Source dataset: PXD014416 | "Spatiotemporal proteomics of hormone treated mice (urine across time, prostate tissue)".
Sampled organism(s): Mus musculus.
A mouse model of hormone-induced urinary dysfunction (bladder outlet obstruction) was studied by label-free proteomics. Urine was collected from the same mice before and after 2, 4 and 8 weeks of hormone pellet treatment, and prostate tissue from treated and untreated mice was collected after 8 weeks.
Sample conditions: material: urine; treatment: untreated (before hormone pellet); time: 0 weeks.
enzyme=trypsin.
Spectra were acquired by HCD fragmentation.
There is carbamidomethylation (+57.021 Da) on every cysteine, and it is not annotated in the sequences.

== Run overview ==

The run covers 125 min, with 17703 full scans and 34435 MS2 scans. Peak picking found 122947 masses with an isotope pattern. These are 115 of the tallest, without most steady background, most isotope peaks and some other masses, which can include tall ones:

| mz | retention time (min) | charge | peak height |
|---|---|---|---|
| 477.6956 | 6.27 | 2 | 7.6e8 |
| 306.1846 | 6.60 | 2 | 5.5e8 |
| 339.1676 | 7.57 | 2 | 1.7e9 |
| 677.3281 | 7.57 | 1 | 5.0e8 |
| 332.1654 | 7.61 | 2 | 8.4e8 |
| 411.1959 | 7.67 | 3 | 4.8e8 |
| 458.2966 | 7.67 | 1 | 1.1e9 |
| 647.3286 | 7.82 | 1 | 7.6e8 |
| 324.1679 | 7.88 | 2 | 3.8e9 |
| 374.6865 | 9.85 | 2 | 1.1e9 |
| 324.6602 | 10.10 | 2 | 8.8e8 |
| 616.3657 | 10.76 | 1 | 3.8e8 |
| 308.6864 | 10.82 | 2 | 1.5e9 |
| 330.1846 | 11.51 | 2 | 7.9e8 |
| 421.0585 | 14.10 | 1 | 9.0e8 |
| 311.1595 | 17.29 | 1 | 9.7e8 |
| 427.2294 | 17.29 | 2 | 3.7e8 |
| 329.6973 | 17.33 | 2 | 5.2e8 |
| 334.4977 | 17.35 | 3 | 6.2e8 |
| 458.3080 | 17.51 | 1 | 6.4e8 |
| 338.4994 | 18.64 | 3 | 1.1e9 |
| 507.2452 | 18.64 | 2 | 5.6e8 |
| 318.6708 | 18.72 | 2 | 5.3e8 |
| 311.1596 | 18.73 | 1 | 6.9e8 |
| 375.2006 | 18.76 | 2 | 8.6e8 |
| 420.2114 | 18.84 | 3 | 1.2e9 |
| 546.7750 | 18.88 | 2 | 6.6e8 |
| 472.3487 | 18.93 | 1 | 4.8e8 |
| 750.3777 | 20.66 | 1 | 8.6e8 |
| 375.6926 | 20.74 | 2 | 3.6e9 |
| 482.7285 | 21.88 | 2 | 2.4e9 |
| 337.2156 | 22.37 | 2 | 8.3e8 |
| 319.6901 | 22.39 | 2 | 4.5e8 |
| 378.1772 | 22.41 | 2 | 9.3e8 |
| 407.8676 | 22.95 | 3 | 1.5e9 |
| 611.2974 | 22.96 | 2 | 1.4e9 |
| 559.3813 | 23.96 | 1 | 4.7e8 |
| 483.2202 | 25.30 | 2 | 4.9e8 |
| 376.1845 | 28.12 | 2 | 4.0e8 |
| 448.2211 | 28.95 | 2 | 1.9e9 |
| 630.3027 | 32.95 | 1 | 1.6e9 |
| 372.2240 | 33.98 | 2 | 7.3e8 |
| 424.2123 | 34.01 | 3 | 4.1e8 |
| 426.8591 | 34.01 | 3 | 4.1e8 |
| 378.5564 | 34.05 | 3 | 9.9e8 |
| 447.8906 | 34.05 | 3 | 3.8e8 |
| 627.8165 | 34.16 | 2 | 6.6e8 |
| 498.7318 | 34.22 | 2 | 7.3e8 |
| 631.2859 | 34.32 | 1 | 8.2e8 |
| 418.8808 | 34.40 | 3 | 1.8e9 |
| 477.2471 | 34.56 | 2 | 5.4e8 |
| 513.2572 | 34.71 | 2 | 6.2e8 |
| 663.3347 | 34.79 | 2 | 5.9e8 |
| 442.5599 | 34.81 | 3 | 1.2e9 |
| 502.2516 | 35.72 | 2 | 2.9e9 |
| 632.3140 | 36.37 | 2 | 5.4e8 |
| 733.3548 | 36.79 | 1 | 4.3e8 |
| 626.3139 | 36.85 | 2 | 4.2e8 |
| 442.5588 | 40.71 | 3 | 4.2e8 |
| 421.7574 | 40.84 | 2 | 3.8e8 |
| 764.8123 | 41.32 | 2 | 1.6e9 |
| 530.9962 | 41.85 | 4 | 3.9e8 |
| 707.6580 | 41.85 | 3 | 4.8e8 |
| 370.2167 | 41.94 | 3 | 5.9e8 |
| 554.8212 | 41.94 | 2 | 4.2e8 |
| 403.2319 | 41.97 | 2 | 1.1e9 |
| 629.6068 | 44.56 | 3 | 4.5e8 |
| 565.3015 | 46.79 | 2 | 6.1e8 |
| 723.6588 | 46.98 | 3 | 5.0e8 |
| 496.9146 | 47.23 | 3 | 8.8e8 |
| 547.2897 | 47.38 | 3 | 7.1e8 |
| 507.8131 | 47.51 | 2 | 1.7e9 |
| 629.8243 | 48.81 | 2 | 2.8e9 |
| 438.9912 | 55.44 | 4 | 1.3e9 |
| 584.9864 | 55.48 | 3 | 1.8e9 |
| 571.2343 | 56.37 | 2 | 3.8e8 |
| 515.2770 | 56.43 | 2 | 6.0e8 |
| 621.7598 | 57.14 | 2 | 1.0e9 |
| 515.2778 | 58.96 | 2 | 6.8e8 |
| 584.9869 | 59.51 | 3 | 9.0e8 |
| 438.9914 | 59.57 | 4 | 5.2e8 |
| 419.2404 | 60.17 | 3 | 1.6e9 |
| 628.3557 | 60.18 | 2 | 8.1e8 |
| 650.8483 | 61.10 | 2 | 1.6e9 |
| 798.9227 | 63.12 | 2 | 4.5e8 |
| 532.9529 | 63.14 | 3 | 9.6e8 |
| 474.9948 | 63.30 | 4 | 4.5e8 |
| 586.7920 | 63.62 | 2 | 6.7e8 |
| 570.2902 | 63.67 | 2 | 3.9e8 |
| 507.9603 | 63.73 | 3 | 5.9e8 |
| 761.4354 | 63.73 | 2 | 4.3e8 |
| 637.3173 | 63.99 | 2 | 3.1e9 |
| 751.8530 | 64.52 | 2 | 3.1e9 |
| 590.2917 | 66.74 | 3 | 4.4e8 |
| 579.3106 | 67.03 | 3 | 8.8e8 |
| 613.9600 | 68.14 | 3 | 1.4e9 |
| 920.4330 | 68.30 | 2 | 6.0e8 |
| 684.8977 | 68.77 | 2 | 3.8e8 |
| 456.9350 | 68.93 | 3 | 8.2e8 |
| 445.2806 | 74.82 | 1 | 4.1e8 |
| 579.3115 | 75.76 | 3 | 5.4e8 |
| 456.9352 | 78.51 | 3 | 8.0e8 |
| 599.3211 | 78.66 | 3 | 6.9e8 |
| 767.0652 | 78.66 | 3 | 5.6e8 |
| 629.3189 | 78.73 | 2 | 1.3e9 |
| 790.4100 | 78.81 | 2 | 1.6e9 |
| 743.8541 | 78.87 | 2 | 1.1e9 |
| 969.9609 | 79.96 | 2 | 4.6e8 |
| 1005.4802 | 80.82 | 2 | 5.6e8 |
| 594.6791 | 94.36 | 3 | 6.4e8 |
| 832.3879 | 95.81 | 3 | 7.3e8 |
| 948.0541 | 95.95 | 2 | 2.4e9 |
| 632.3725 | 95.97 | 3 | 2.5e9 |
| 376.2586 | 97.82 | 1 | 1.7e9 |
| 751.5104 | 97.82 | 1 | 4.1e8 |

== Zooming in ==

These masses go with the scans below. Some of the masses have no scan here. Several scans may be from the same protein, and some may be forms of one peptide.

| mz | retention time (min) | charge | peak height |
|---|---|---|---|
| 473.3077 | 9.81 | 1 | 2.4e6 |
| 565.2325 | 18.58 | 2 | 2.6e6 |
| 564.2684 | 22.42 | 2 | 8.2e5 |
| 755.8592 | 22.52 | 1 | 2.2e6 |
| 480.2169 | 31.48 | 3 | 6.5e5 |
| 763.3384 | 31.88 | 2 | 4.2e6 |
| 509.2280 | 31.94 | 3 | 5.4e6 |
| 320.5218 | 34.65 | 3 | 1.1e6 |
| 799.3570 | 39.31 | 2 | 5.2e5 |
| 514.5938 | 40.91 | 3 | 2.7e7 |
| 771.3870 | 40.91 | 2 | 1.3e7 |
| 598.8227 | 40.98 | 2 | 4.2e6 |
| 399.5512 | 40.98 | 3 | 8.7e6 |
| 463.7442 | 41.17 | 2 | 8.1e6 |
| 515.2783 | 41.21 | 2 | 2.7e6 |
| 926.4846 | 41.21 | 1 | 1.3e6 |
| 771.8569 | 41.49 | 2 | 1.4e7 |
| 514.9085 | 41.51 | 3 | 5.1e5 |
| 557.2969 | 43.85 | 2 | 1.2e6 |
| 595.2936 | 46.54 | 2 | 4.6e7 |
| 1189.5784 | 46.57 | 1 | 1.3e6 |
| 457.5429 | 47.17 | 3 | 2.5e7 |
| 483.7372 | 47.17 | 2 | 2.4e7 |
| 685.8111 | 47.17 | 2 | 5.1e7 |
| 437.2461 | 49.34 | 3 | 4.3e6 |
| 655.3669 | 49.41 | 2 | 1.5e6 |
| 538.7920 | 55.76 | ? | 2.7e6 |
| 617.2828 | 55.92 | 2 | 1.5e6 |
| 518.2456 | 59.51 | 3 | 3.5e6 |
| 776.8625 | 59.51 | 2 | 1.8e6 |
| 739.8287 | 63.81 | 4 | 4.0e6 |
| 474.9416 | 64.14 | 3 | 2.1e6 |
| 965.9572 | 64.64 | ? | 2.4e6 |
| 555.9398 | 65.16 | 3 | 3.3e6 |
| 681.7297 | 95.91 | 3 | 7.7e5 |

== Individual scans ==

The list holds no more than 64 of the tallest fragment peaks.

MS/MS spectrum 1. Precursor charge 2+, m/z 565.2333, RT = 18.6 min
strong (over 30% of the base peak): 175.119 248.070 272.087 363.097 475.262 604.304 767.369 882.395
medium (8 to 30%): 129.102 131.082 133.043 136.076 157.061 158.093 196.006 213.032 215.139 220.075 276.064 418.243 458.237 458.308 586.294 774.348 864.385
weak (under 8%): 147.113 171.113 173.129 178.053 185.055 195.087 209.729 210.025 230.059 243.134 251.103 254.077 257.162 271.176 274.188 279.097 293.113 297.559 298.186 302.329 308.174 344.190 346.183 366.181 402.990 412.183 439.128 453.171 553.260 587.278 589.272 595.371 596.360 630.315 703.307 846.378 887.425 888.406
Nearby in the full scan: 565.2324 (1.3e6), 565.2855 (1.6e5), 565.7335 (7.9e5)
Labelled peaks: 175.119 -> y1 +R, 274.188 -> y2 +V, 418.243 -> y4 +GS, 475.262 -> y5 +G, 604.304 -> y6 +E, 767.369 -> y7 +Y, 882.395 -> y8 +D, 248.070 -> b2 +SC, 363.097 -> b3 +D, 158.093 -> y1-NH3, 257.162 -> y2-NH3, 344.190 -> y3-NH3, 458.237 -> y5-NH3, 586.294 -> y6-H2O, 587.278 -> y6-NH3, 864.385 -> y8-H2O, 230.059 -> b2-H2O, 220.075 -> a2, 251.103 -> internal DY-CO, 276.064 -> internal CD, 279.097 -> internal DY, 293.113 -> internal YE, 439.128 -> internal CDY, 133.043 -> imm. C(cam), 136.076 -> imm. Y
Proposed peptide: SCDYEGGSVR, confident

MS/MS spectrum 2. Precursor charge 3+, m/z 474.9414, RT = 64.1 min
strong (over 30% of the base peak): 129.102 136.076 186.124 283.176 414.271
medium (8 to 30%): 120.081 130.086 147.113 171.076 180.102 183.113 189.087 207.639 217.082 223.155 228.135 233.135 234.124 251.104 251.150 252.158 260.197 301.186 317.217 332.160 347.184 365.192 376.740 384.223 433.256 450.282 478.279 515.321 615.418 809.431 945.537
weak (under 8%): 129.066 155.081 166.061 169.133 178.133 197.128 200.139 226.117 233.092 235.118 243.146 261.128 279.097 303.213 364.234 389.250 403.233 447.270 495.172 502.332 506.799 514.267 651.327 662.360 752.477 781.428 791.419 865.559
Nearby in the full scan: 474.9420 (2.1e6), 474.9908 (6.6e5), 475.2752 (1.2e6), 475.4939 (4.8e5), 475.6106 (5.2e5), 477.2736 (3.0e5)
Labelled peaks: 260.197 -> y2 +KL, 317.217 -> y3 +G, 414.271 -> y4 +P, 207.639 -> y4++, 515.321 -> y5 +T, 945.537 -> y9, 228.135 -> b2 +IN, 478.279 -> b4 +LH, 662.360 -> b6 +PS, 809.431 -> b7 +F, 791.419 -> b7-H2O, 200.139 -> a2, 450.282 -> a4, 283.176 -> internal PGK, 332.160 -> internal PSF, 365.192 -> internal NLH, 384.223 -> internal TPGK, 120.081 -> imm. F
Proposed peptide: INLHPSFVTPGKL, confident

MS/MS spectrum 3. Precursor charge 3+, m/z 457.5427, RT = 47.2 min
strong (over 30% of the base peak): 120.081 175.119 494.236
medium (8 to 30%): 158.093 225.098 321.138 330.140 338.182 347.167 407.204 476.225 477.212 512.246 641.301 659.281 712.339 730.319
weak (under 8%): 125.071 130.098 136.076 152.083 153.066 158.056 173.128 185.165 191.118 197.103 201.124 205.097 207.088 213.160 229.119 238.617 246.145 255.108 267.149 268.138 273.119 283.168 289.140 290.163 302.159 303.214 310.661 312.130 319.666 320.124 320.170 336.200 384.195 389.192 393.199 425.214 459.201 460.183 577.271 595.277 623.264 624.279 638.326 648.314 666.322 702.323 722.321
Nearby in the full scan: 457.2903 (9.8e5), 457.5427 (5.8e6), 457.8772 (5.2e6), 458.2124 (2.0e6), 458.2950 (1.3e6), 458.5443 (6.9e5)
Labelled peaks: 175.119 -> y1 +R, 347.167 -> y3 +GD, 494.236 -> y4 +F, 641.301 -> y5 +F, 712.339 -> y6 +A, 225.098 -> b2 +HS, 338.182 -> b3 +L, 425.214 -> b4 +S, 512.246 -> b5 +S, 659.281 -> b6 +M[Oxidation], 730.319 -> b7 +A, 158.093 -> y1-NH3, 273.119 -> y2-NH3, 476.225 -> y4-H2O, 477.212 -> y4-NH3, 238.617 -> y4-H2O++, 624.279 -> y5-NH3, 207.088 -> b2-H2O, 320.170 -> b3-H2O, 407.204 -> b4-H2O, 321.138 -> b6-H2O++, 666.322 -> b7-CH4SO, 197.103 -> a2, 702.323 -> a7, 173.128 -> internal SL-CO, 201.124 -> internal SL, 205.097 -> internal FG, 320.124 -> internal FGD, 120.081 -> imm. F
Proposed peptide: HSLSSM[Oxidation]AFFGDR, confident

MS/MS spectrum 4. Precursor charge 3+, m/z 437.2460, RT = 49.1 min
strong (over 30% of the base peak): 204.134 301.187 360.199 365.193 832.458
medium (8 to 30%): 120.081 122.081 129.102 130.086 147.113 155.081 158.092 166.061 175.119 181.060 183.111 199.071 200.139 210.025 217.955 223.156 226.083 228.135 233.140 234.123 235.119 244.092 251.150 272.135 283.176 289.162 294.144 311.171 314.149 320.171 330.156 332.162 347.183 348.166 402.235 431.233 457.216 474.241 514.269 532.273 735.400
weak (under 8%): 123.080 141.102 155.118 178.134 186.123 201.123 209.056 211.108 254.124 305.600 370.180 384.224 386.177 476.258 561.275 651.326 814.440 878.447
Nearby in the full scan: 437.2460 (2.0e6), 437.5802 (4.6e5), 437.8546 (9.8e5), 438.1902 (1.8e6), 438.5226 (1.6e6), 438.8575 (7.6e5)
Compared with scan 2, this peptide measures about 113.09 Da lighter. Recurring here: that scan's b2. Shifted by that mass: that scan's y2 to 147.113 (y1 here), y3 to 204.134 (y2 here), y4 to 301.187 (y3 here), y5 to 402.235 (y4 here), y9 to 832.458 (y8 here).
Labelled peaks: 147.113 -> y1 +K, 204.134 -> y2 +G, 301.187 -> y3 +P, 402.235 -> y4 +T, 735.400 -> y7 +SFV, 832.458 -> y8 +P, 228.135 -> b2 +IN, 129.102 -> y1-H2O, 130.086 -> y1-NH3, 186.123 -> y2-H2O, 283.176 -> y3-H2O, 384.224 -> y4-H2O, 814.440 -> y8-H2O, 476.258 -> y9-H2O++, 211.108 -> b2-NH3, 200.139 -> a2, 314.149 -> internal PSF-H2O, 332.162 -> internal PSF, 365.193 -> internal NLH, 532.273 -> internal PSFVT, 120.081 -> imm. F
Proposed peptide: INLHPSFVTPGK, probable

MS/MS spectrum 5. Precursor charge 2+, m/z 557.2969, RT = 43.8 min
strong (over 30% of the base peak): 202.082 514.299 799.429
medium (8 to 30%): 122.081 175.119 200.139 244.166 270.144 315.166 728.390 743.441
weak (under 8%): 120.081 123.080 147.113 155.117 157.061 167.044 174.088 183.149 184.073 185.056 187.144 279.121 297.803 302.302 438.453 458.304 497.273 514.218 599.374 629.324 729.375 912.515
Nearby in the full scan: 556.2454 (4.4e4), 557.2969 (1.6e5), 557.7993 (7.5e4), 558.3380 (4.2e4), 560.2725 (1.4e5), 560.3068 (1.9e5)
Labelled peaks: 175.119 -> y1 +R, 514.299 -> y4 +PIE, 629.324 -> y5 +D, 728.390 -> y6 +V, 799.429 -> y7 +A, 912.515 -> y8 +I, 202.082 -> b2 +SN, 315.166 -> b3 +I, 497.273 -> y4-NH3, 184.073 -> b2-H2O, 185.056 -> b2-NH3, 174.088 -> a2
Proposed peptide: SNIAVDPIER, confident

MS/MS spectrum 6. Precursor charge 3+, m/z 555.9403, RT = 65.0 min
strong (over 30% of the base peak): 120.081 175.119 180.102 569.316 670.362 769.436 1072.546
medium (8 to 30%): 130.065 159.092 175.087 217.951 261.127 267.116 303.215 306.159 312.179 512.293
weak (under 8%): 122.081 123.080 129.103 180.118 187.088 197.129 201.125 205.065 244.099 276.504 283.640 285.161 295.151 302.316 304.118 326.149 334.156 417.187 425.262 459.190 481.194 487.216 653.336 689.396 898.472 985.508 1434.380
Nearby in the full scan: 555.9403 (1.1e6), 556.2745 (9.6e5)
Labelled peaks: 175.119 -> y1 +R, 312.179 -> y2 +H, 425.262 -> y3 +L, 512.293 -> y4 +S, 569.316 -> y5 +G, 285.161 -> y5++, 670.362 -> y6 +T, 769.436 -> y7 +V, 898.472 -> y8 +E, 985.508 -> y9 +S, 1072.546 -> y10 +S, 261.127 -> b2 +LM[Oxidation], 295.151 -> y2-NH3, 653.336 -> y6-NH3, 197.129 -> b2-CH4SO, 201.125 -> internal VT, 306.159 -> internal FW-CO, 334.156 -> internal FW, 481.194 -> internal M[Oxidation]FW, 120.081 -> imm. F, 159.092 -> imm. W
Proposed peptide: LM[Oxidation]FWSSEVTGSLHR, confident

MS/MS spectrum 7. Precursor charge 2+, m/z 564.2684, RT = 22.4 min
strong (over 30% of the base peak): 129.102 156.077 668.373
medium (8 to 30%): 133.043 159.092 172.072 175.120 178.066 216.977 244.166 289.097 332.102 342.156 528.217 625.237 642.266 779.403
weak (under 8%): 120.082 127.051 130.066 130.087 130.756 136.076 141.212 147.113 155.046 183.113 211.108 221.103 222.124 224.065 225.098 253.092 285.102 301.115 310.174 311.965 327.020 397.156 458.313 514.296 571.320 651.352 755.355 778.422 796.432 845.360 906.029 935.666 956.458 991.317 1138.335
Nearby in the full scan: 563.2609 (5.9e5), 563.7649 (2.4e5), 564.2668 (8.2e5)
Labelled peaks: 175.120 -> y1 +R, 514.296 -> y4 +PLE, 571.320 -> y5 +G, 668.373 -> y6 +P, 796.432 -> y7 +Q, 956.458 -> y8 +C, 172.072 -> b2 +GN, 332.102 -> b3 +C, 651.352 -> y6-NH3, 778.422 -> y7-H2O, 779.403 -> y7-NH3, 155.046 -> b2-NH3, 289.097 -> internal CQ, 133.043 -> imm. C(cam)
Proposed peptide: GNCQPGPLER, confident

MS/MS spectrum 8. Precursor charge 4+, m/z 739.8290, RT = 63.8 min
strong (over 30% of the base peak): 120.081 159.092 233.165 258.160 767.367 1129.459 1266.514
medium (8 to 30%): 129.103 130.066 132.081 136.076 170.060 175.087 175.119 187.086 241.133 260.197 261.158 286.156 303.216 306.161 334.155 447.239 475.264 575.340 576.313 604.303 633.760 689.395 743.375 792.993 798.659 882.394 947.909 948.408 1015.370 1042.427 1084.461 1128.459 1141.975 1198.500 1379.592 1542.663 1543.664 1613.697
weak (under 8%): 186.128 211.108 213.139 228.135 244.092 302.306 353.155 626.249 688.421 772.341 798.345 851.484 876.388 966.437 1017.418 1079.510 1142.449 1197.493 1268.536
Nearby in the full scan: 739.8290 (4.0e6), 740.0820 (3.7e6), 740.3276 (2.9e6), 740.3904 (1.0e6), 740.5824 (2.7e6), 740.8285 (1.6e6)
Against scan 1, the neutral mass is about 1826.83 Da heavier. Shared peaks include that scan's y1, y5, y6, y7 and y8.
Labelled peaks: 175.119 -> y1 +R, 475.264 -> y5, 604.303 -> y6 +E, 767.367 -> y7 +Y, 882.394 -> y8 +D, 1042.427 -> y9 +C, 1129.459 -> y10 +S, 1266.514 -> y11 +H, 633.760 -> y11++, 1379.592 -> y12 +I, 1542.663 -> y13 +Y, 1613.697 -> y14 +A, 947.909 -> y17++ +GSH, 1084.461 -> y20++ +SGE, 1141.975 -> y21++ +D, 948.408 -> y25+++, 261.158 -> b2 +LF, 447.239 -> b3 +W, 798.345 -> y14-H2O++, 1197.493 -> y22-NH3++, 233.165 -> a2, 228.135 -> internal VQ, 244.092 -> internal QD, 258.160 -> internal WV-CO, 286.156 -> internal WV, 306.161 -> internal FW-CO, 334.155 -> internal FW, 353.155 -> internal GSHA, 120.081 -> imm. F, 136.076 -> imm. Y, 159.092 -> imm. W, 1543.664 -> y13 M+1
Proposed peptide: LFWVQDSGEGSHAYIHSCDYEGGSVR, confident

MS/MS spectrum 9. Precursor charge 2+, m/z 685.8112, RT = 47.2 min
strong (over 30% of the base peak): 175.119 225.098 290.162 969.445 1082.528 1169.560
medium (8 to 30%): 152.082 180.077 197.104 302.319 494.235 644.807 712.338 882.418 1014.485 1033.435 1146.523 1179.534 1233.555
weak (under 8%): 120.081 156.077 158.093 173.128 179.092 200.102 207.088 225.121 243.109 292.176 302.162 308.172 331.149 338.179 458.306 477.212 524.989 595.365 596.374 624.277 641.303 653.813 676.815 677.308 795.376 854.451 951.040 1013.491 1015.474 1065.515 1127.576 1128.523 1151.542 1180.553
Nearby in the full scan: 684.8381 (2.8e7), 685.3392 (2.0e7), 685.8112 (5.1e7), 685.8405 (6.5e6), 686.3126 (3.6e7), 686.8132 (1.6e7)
Same neutral mass as scan 3, in a different charge state and at about the same time. Shared peaks include scan 3's b2, b3, y1, y4, y5 and y6.
Labelled peaks: 175.119 -> y1 +R, 494.235 -> y4 +FGD, 641.303 -> y5 +F, 712.338 -> y6 +A, 1033.435 -> y9 +SSM[Oxidation], 1146.523 -> y10 +L, 1233.555 -> y11 +S, 225.098 -> b2 +HS, 338.179 -> b3 +L, 158.093 -> y1-NH3, 477.212 -> y4-NH3, 624.277 -> y5-NH3, 795.376 -> y7-CH4SO, 969.445 -> y9-CH4SO, 1082.528 -> y10-CH4SO, 1128.523 -> y10-H2O, 1169.560 -> y11-CH4SO, 207.088 -> b2-H2O, 197.104 -> a2, 653.813 -> p-CH4SO++, 120.081 -> imm. F
Proposed peptide: HSLSSM[Oxidation]AFFGDR, confident

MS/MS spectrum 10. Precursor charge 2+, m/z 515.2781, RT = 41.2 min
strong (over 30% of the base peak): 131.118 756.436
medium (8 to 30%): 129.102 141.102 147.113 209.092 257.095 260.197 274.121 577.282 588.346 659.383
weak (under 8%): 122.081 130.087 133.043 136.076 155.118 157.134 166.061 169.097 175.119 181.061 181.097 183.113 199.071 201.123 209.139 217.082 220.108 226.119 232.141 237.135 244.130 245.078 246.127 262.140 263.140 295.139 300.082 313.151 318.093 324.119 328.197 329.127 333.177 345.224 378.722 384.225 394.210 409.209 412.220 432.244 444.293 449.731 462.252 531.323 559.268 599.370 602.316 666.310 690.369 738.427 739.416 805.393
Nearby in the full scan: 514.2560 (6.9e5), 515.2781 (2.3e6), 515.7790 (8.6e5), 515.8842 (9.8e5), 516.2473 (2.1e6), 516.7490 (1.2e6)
Labelled peaks: 175.119 -> y1 +R, 232.141 -> y2 +G, 345.224 -> y3 +L, 444.293 -> y4 +V, 531.323 -> y5 +S, 588.346 -> y6 +G, 659.383 -> y7 +A, 756.436 -> y8 +P, 378.722 -> y8++, 274.121 -> b2 +IC, 328.197 -> y3-NH3, 738.427 -> y8-H2O, 739.416 -> y8-NH3, 449.731 -> y9-H2O++, 246.127 -> a2, 141.102 -> internal PA-CO, 169.097 -> internal PA, 226.119 -> internal PAG, 244.130 -> internal GSV, 313.151 -> internal PAGS, 329.127 -> internal CPA, 412.220 -> internal PAGSV, 133.043 -> imm. C(cam)
Proposed peptide: ICPAGSVLGR, confident

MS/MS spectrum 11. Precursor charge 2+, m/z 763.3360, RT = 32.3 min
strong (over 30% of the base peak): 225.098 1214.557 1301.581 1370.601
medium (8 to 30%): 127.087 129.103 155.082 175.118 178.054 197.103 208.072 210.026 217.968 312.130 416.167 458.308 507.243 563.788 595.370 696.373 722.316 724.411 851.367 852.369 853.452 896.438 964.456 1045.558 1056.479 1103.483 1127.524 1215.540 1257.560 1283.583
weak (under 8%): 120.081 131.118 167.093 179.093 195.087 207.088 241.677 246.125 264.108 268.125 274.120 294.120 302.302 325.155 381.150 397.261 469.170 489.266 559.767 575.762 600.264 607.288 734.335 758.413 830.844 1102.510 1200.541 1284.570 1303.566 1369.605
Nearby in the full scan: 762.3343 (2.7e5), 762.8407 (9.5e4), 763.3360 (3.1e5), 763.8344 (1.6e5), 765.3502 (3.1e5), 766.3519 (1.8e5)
Labelled peaks: 175.118 -> y1 +R, 696.373 -> y6, 896.438 -> y8 +AE, 1056.479 -> y9 +C, 1127.524 -> y10 +A, 1214.557 -> y11 +S, 1301.581 -> y12 +S, 225.098 -> b2 +SH, 312.130 -> b3 +S, 1283.583 -> y12-H2O, 1284.570 -> y12-NH3, 207.088 -> b2-H2O, 294.120 -> b3-H2O, 381.150 -> b4-H2O, 197.103 -> a2
Proposed peptide: SHSSACAEGYTLSR, confident

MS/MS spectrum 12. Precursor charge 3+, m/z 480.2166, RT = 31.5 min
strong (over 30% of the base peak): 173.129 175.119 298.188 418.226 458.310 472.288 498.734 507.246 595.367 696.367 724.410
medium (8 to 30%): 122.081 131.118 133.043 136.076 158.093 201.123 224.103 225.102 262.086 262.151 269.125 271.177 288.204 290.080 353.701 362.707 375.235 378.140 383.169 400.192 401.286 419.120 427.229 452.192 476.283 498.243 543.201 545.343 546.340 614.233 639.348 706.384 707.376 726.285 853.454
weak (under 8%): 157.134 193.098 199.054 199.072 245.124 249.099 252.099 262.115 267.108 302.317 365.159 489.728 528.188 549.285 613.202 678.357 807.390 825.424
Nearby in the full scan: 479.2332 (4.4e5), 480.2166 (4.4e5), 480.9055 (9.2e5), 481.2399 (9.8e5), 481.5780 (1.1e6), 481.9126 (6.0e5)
Relative to scan 11, the neutral mass is about 87.03 Da lighter. Shared peaks include scan 11's y1 and y6. Moved by the same mass: that scan's b3 to 225.102 (b2 here).
Labelled peaks: 175.119 -> y1 +R, 262.151 -> y2 +S, 375.235 -> y3 +L, 476.283 -> y4 +T, 639.348 -> y5 +Y, 696.367 -> y6 +G, 825.424 -> y7 +E, 225.102 -> b2 +HS, 383.169 -> b4 +SA, 543.201 -> b5 +C, 614.233 -> b6 +A, 158.093 -> y1-NH3, 245.124 -> y2-NH3, 678.357 -> y6-H2O, 807.390 -> y7-H2O, 365.159 -> b4-H2O, 133.043 -> imm. C(cam), 136.076 -> imm. Y
Proposed peptide: HSSACAEGYTLSR, confident

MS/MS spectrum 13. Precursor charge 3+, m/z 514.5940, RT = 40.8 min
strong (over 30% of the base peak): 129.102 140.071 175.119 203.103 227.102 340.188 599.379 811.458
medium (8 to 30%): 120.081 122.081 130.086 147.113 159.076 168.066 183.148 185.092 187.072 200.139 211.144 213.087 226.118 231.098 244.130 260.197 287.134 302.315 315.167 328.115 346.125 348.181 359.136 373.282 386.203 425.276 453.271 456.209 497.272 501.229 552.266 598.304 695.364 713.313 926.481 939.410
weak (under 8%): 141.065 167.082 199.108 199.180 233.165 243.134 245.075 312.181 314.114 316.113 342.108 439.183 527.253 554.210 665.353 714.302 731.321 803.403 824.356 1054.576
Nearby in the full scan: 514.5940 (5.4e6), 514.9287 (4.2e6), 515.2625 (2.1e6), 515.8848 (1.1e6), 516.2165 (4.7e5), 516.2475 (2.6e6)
Labelled peaks: 147.113 -> y1 +K, 260.197 -> y2 +L, 373.282 -> y3 +L, 599.379 -> y5 +PE, 811.458 -> y7 +PD, 926.481 -> y8 +D, 1054.576 -> y9 +K, 231.098 -> b2 +TE, 346.125 -> b3 +D, 731.321 -> b7, 129.102 -> y1-H2O, 130.086 -> y1-NH3, 213.087 -> b2-H2O, 328.115 -> b3-H2O, 713.313 -> b7-H2O, 714.302 -> b7-NH3, 203.103 -> a2, 315.167 -> internal AKD, 316.113 -> internal EDA, 340.188 -> internal PEL, 386.203 -> internal DAAK, 439.183 -> internal PDPE, 453.271 -> internal PELL, 456.209 -> internal KDPD, 552.266 -> internal PDPEL, 665.353 -> internal PDPELL
Proposed peptide: TEDAAKDPDPELLK, confident

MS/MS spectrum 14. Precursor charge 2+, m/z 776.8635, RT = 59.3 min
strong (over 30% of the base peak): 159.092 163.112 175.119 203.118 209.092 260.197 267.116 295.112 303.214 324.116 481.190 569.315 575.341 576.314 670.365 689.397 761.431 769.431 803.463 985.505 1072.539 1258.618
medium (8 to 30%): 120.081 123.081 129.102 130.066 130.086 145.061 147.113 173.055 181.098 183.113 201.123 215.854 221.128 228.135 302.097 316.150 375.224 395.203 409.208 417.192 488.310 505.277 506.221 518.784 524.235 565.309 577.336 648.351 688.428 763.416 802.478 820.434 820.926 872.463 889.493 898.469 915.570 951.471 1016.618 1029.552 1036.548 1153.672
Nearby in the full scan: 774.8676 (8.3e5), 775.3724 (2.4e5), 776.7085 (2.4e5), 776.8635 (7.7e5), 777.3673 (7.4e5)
Relative to scan 6, the neutral mass is about 113.09 Da lighter. The peaks in common include that scan's y1, y5, y6, y7, y8, y9 and y10.
Labelled peaks: 175.119 -> y1 +R, 569.315 -> y5, 670.365 -> y6 +T, 769.431 -> y7 +V, 898.469 -> y8 +E, 985.505 -> y9 +S, 1072.539 -> y10 +S, 1258.618 -> y11 +W, 295.112 -> b2 +M[Oxidation]F, 481.190 -> b3 +W, 417.192 -> b3-CH4SO, 267.116 -> a2, 316.150 -> internal SEV, 395.203 -> internal GSLH, 120.081 -> imm. F, 159.092 -> imm. W
Proposed peptide: M[Oxidation]FWSSEVTGSLHR, confident

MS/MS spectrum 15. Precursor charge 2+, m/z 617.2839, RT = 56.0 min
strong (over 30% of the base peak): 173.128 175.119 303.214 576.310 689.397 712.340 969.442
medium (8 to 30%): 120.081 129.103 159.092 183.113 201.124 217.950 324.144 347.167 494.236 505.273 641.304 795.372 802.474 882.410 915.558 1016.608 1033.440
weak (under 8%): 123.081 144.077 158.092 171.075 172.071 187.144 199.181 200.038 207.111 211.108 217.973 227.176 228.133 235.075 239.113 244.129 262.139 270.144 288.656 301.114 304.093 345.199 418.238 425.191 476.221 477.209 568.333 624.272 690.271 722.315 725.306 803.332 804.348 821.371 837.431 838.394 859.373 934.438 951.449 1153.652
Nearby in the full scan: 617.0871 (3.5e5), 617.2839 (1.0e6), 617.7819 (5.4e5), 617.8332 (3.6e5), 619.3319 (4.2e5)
Compared with scan 3, this peptide measures about 137.05 Da lighter. Recurring here: that scan's y1, y3, y4, y5 and y6. Moved by the same mass: scan 3's b3 to 201.124 (b2 here).
Labelled peaks: 175.119 -> y1 +R, 347.167 -> y3 +GD, 494.236 -> y4 +F, 641.304 -> y5 +F, 712.340 -> y6 +A, 859.373 -> y7 +M[Oxidation], 1033.440 -> y9 +SS, 201.124 -> b2 +SL, 158.092 -> y1-NH3, 476.221 -> y4-H2O, 477.209 -> y4-NH3, 624.272 -> y5-NH3, 795.372 -> y7-CH4SO, 882.410 -> y8-CH4SO, 969.442 -> y9-CH4SO, 183.113 -> b2-H2O, 270.144 -> b3-H2O, 722.315 -> b7-H2O, 173.128 -> a2, 235.075 -> internal SM[Oxidation], 120.081 -> imm. F
Proposed peptide: SLSSM[Oxidation]AFFGDR, confident

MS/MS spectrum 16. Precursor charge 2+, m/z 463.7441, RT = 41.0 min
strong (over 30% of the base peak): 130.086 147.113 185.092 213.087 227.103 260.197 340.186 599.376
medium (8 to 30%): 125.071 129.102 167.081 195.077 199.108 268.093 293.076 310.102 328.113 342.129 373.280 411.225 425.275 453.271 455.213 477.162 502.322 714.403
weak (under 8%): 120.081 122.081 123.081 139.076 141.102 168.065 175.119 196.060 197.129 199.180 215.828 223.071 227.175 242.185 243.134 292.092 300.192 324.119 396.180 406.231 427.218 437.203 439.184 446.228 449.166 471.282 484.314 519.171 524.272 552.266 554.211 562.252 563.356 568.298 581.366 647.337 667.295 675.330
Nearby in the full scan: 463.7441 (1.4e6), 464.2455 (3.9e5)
Compared with scan 13, the neutral mass is about 615.29 Da lighter. Recurring here: scan 13's y1, y2, y3 and y5.
Labelled peaks: 147.113 -> y1 +K, 260.197 -> y2 +L, 373.280 -> y3 +L, 502.322 -> y4 +E, 599.376 -> y5 +P, 300.192 -> y5++, 714.403 -> y6 +D, 406.231 -> y7++ +P, 213.087 -> b2 +DP, 328.113 -> b3 +D, 554.211 -> b5 +PE, 667.295 -> b6 +L, 129.102 -> y1-H2O, 130.086 -> y1-NH3, 242.185 -> y2-H2O, 484.314 -> y4-H2O, 581.366 -> y5-H2O, 195.077 -> b2-H2O, 310.102 -> b3-H2O, 185.092 -> a2, 199.108 -> internal PE-CO, 199.180 -> internal LL-CO, 227.103 -> internal PE, 227.175 -> internal LL, 243.134 -> internal EL, 324.119 -> internal DPE-H2O, 340.186 -> internal PEL, 342.129 -> internal DPE, 439.184 -> internal PDPE, 453.271 -> internal PELL, 455.213 -> internal DPEL, 552.266 -> internal PDPEL
Proposed peptide: DPDPELLK, confident

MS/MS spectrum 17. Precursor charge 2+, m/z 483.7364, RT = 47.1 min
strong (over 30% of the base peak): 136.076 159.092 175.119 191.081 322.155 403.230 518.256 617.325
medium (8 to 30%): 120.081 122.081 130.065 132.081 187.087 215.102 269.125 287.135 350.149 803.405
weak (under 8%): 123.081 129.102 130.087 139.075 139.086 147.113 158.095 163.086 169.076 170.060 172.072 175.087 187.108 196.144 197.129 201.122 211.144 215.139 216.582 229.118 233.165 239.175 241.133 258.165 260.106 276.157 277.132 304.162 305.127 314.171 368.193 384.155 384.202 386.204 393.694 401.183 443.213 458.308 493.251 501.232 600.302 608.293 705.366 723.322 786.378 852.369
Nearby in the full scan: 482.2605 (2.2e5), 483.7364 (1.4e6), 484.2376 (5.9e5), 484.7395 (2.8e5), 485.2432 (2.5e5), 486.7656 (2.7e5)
Labelled peaks: 175.119 -> y1 +R, 304.162 -> y2 +E, 403.230 -> y3 +V, 518.256 -> y4 +D, 617.325 -> y5 +V, 803.405 -> y6 +W, 350.149 -> b2 +YW, 158.095 -> y1-NH3, 287.135 -> y2-NH3, 386.204 -> y3-NH3, 501.232 -> y4-NH3, 600.302 -> y5-NH3, 786.378 -> y6-NH3, 393.694 -> y6-NH3++, 322.155 -> a2, 187.108 -> internal VD-CO, 201.122 -> internal VE-CO, 215.102 -> internal VD, 229.118 -> internal VE, 314.171 -> internal VDV, 401.183 -> internal WVD, 443.213 -> internal VDVE, 136.076 -> imm. Y, 159.092 -> imm. W
Proposed peptide: YWVDVER, confident

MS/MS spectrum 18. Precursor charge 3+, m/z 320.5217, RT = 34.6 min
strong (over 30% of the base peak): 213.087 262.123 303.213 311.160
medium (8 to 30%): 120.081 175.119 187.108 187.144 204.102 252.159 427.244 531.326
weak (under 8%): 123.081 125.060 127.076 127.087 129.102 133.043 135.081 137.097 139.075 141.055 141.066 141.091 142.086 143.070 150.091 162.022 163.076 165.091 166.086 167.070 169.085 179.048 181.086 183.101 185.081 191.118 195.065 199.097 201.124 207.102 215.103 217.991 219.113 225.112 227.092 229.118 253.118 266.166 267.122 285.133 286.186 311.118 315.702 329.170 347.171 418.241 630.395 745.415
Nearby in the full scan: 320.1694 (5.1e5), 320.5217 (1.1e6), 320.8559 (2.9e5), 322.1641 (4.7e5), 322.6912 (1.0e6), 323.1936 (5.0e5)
Labelled peaks: 175.119 -> y1 +R, 303.213 -> y2 +K, 418.241 -> y3 +D, 531.326 -> y4 +L, 266.166 -> y4++, 630.395 -> y5 +V, 315.702 -> y5++, 745.415 -> y6 +D, 286.186 -> y2-NH3, 187.144 -> a2
Proposed peptide: TLDVLDKR, confident

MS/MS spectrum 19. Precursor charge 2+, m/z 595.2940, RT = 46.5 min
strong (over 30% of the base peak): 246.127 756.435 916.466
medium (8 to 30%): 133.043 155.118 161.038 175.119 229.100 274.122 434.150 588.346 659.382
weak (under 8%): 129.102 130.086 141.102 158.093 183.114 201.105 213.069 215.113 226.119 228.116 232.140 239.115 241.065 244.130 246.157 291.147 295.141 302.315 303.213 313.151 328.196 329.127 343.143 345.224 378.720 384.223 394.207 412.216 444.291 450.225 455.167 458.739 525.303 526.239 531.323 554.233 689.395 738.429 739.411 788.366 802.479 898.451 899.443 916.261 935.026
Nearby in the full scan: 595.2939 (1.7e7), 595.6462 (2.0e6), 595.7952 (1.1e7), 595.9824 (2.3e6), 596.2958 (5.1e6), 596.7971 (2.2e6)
Compared with scan 10, this peptide measures about 160.03 Da heavier. The peaks in common include scan 10's y2, y3, y4, y5, y6, y7, y8 and y8++. Shifted by that mass: that scan's b2 to 434.150 (b3 here).
Labelled peaks: 175.119 -> y1 +R, 232.140 -> y2 +G, 345.224 -> y3 +L, 444.291 -> y4 +V, 531.323 -> y5 +S, 588.346 -> y6 +G, 659.382 -> y7 +A, 756.435 -> y8 +P, 378.720 -> y8++, 916.466 -> y9 +C, 458.739 -> y9++, 274.122 -> b2 +CI, 434.150 -> b3 +C, 158.093 -> y1-NH3, 215.113 -> y2-NH3, 328.196 -> y3-NH3, 738.429 -> y8-H2O, 739.411 -> y8-NH3, 898.451 -> y9-H2O, 899.443 -> y9-NH3, 450.225 -> y9-NH3++, 133.043 -> a1, 246.127 -> a2, 226.119 -> internal PAG, 244.130 -> internal GSV, 313.151 -> internal PAGS, 329.127 -> internal CPA, 412.216 -> internal PAGSV, 525.303 -> internal PAGSVL
Proposed peptide: CICPAGSVLGR, confident

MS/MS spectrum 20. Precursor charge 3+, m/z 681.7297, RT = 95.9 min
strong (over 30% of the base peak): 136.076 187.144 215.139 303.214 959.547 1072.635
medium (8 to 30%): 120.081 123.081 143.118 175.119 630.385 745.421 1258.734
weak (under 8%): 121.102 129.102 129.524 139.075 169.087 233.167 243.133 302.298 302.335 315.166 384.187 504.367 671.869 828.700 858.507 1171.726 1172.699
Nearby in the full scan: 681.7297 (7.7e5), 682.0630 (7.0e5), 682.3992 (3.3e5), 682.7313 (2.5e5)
Relative to scan 18, this peptide measures about 1083.62 Da heavier. Shared peaks include that scan's y1, y2, y5 and y6.
Labelled peaks: 175.119 -> y1 +R, 303.214 -> y2 +K, 630.385 -> y5 +VLD, 745.421 -> y6 +D, 858.507 -> y7 +L, 959.547 -> y8 +T, 1072.635 -> y9 +L, 1258.734 -> y11 +SV, 215.139 -> b2 +TL, 187.144 -> a2, 243.133 -> internal LE, 315.166 -> internal GGIS
Proposed peptide: TLLETGGISVLTLDVLDKR, confident

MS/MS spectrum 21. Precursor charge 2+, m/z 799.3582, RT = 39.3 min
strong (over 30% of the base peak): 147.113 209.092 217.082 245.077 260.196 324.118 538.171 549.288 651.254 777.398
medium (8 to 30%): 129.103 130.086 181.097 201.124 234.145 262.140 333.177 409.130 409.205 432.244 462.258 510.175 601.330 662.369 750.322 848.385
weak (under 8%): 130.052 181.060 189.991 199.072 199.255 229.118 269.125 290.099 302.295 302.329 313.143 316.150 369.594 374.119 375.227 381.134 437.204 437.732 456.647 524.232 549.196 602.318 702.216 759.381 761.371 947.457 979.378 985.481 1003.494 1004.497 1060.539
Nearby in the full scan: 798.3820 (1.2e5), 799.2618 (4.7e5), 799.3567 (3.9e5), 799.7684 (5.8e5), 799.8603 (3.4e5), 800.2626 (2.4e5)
Labelled peaks: 147.113 -> y1 +K, 234.145 -> y2 +S, 601.330 -> y6, 761.371 -> y7 +C, 848.385 -> y8 +S, 947.457 -> y9 +V, 1060.539 -> y10 +L, 409.130 -> b3 +[Gln->pyro-Glu]-QCH, 538.171 -> b4 +E, 651.254 -> b5 +L, 750.322 -> b6 +V, 129.103 -> y1-H2O, 130.086 -> y1-NH3, 979.378 -> b8-H2O, 381.134 -> a3, 510.175 -> a4, 269.125 -> internal PGN
Proposed peptide: [Gln->pyro-Glu]-QCHELVSCPGNVSK, confident

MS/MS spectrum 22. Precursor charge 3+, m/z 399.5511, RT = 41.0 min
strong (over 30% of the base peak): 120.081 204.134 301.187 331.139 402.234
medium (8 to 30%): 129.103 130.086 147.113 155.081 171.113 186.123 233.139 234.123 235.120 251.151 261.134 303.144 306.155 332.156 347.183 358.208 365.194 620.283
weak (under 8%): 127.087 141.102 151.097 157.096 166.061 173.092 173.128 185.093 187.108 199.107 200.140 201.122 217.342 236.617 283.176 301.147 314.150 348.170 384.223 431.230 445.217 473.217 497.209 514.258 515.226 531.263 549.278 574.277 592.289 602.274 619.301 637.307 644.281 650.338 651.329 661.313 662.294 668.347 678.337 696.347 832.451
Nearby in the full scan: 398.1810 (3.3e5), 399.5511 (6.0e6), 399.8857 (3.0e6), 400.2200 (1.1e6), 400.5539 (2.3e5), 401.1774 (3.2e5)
Against scan 4, the neutral mass is about 113.08 Da lighter. The peaks in common include scan 4's y1, y2, y3, y4 and y8.
Labelled peaks: 147.113 -> y1 +K, 204.134 -> y2 +G, 301.187 -> y3 +P, 151.097 -> y3++, 402.234 -> y4 +T, 832.451 -> y8, 365.194 -> b3 +NLH, 549.278 -> b5 +PS, 696.347 -> b6 +F, 129.103 -> y1-H2O, 130.086 -> y1-NH3, 186.123 -> y2-H2O, 187.108 -> y2-NH3, 283.176 -> y3-H2O, 384.223 -> y4-H2O, 347.183 -> b3-H2O, 348.170 -> b3-NH3, 445.217 -> b4-NH3, 531.263 -> b5-H2O, 678.337 -> b6-H2O, 200.140 -> a2, 668.347 -> a6, 127.087 -> internal PG-CO, 155.081 -> internal PG, 157.096 -> internal PS-CO, 171.113 -> internal TP-CO, 173.128 -> internal VT-CO, 185.093 -> internal PS, 199.107 -> internal TP, 201.122 -> internal VT, 235.120 -> internal HP, 251.151 -> internal LH, 431.230 -> internal PSFV, 120.081 -> imm. F
Proposed peptide: NLHPSFVTPGK, confident

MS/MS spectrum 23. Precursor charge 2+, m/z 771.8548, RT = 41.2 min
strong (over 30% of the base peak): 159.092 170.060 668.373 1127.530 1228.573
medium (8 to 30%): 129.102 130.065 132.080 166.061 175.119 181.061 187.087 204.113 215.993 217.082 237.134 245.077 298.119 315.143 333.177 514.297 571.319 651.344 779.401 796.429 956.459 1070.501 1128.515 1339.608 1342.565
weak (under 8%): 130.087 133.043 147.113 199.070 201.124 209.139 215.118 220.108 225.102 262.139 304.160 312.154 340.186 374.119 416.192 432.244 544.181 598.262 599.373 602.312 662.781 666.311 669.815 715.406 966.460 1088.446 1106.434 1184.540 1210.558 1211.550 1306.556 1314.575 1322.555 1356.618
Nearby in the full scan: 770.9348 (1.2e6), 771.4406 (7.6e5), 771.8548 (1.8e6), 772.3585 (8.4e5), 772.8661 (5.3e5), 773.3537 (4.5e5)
Relative to scan 7, the neutral mass is about 415.17 Da heavier. The peaks in common include that scan's y1, y4, y5, y6, y7 and y8.
Labelled peaks: 175.119 -> y1 +R, 304.160 -> y2 +E, 514.297 -> y4 +PL, 571.319 -> y5 +G, 668.373 -> y6 +P, 796.429 -> y7 +Q, 956.459 -> y8 +C, 1070.501 -> y9 +N, 1127.530 -> y10 +G, 1228.573 -> y11 +T, 1356.618 -> y12 +Q, 315.143 -> b2 +WQ, 416.192 -> b3 +T, 651.344 -> y6-NH3, 779.401 -> y7-NH3, 1210.558 -> y11-H2O, 1211.550 -> y11-NH3, 1339.608 -> y12-NH3, 669.815 -> y12-H2O++, 298.119 -> b2-NH3, 340.186 -> internal PLE, 133.043 -> imm. C(cam), 159.092 -> imm. W
Proposed peptide: WQTGNCQPGPLER, probable

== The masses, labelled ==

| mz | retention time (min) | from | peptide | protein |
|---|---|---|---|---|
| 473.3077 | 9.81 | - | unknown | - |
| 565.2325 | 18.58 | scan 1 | SCDYEGGSVR | Egf |
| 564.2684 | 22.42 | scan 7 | GNCQPGPLER | Egf |
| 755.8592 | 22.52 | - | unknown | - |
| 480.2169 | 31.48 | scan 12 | HSSACAEGYTLSR | Egf |
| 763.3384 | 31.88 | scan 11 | SHSSACAEGYTLSR | Egf |
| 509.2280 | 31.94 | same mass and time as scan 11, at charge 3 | SHSSACAEGYTLSR | Egf |
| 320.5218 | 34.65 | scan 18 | TLDVLDKR | Egf |
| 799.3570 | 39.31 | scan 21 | [Gln->pyro-Glu]-QCHELVSCPGNVSK | Egf |
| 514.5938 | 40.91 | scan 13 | TEDAAKDPDPELLK | Egf |
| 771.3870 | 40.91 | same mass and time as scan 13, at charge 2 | TEDAAKDPDPELLK | Egf |
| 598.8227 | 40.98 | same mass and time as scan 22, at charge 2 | NLHPSFVTPGK | Egf |
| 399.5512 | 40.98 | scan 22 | NLHPSFVTPGK | Egf |
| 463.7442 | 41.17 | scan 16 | DPDPELLK | Egf |
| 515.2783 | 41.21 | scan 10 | ICPAGSVLGR | Egf |
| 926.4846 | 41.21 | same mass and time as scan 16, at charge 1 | DPDPELLK | Egf |
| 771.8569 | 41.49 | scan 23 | WQTGNCQPGPLER | Egf |
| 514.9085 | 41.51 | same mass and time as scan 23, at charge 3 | WQTGNCQPGPLER | Egf |
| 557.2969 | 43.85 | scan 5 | SNIAVDPIER | Egf |
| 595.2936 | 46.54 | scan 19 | CICPAGSVLGR | Egf |
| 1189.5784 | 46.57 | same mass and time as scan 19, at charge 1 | CICPAGSVLGR | Egf |
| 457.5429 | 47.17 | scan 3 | HSLSSM[Oxidation]AFFGDR | Egf |
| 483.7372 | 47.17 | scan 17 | YWVDVER | Egf |
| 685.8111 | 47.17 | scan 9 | HSLSSM[Oxidation]AFFGDR | Egf |
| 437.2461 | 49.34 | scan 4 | INLHPSFVTPGK | Egf |
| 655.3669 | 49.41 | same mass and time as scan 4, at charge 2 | INLHPSFVTPGK | Egf |
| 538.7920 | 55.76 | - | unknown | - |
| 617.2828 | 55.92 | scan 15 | SLSSM[Oxidation]AFFGDR | Egf |
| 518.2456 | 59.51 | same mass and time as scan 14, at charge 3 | M[Oxidation]FWSSEVTGSLHR | Egf |
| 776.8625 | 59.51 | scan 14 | M[Oxidation]FWSSEVTGSLHR | Egf |
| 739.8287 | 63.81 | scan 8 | LFWVQDSGEGSHAYIHSCDYEGGSVR | Egf |
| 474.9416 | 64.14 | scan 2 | INLHPSFVTPGKL | Egf |
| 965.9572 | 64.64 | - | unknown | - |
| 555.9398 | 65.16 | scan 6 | LM[Oxidation]FWSSEVTGSLHR | Egf |
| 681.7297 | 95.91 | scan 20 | TLLETGGISVLTLDVLDKR | Egf |

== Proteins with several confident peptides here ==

- Scans 1, 2, 3, 4, 5, 6, 7, 8, 9, 10, 11, 12, 13, 14, 15, 16, 17, 18, 19, 20, 21, 22 and 23: 22 peptides of Pro-epidermal growth factor (Egf, P01132). These scans cover residues 29-41, 96-102, 168-191, 201-245, 253-264, 289-301, 312-325, 342-355, 400-413 and 427-437 of its 1217 residues.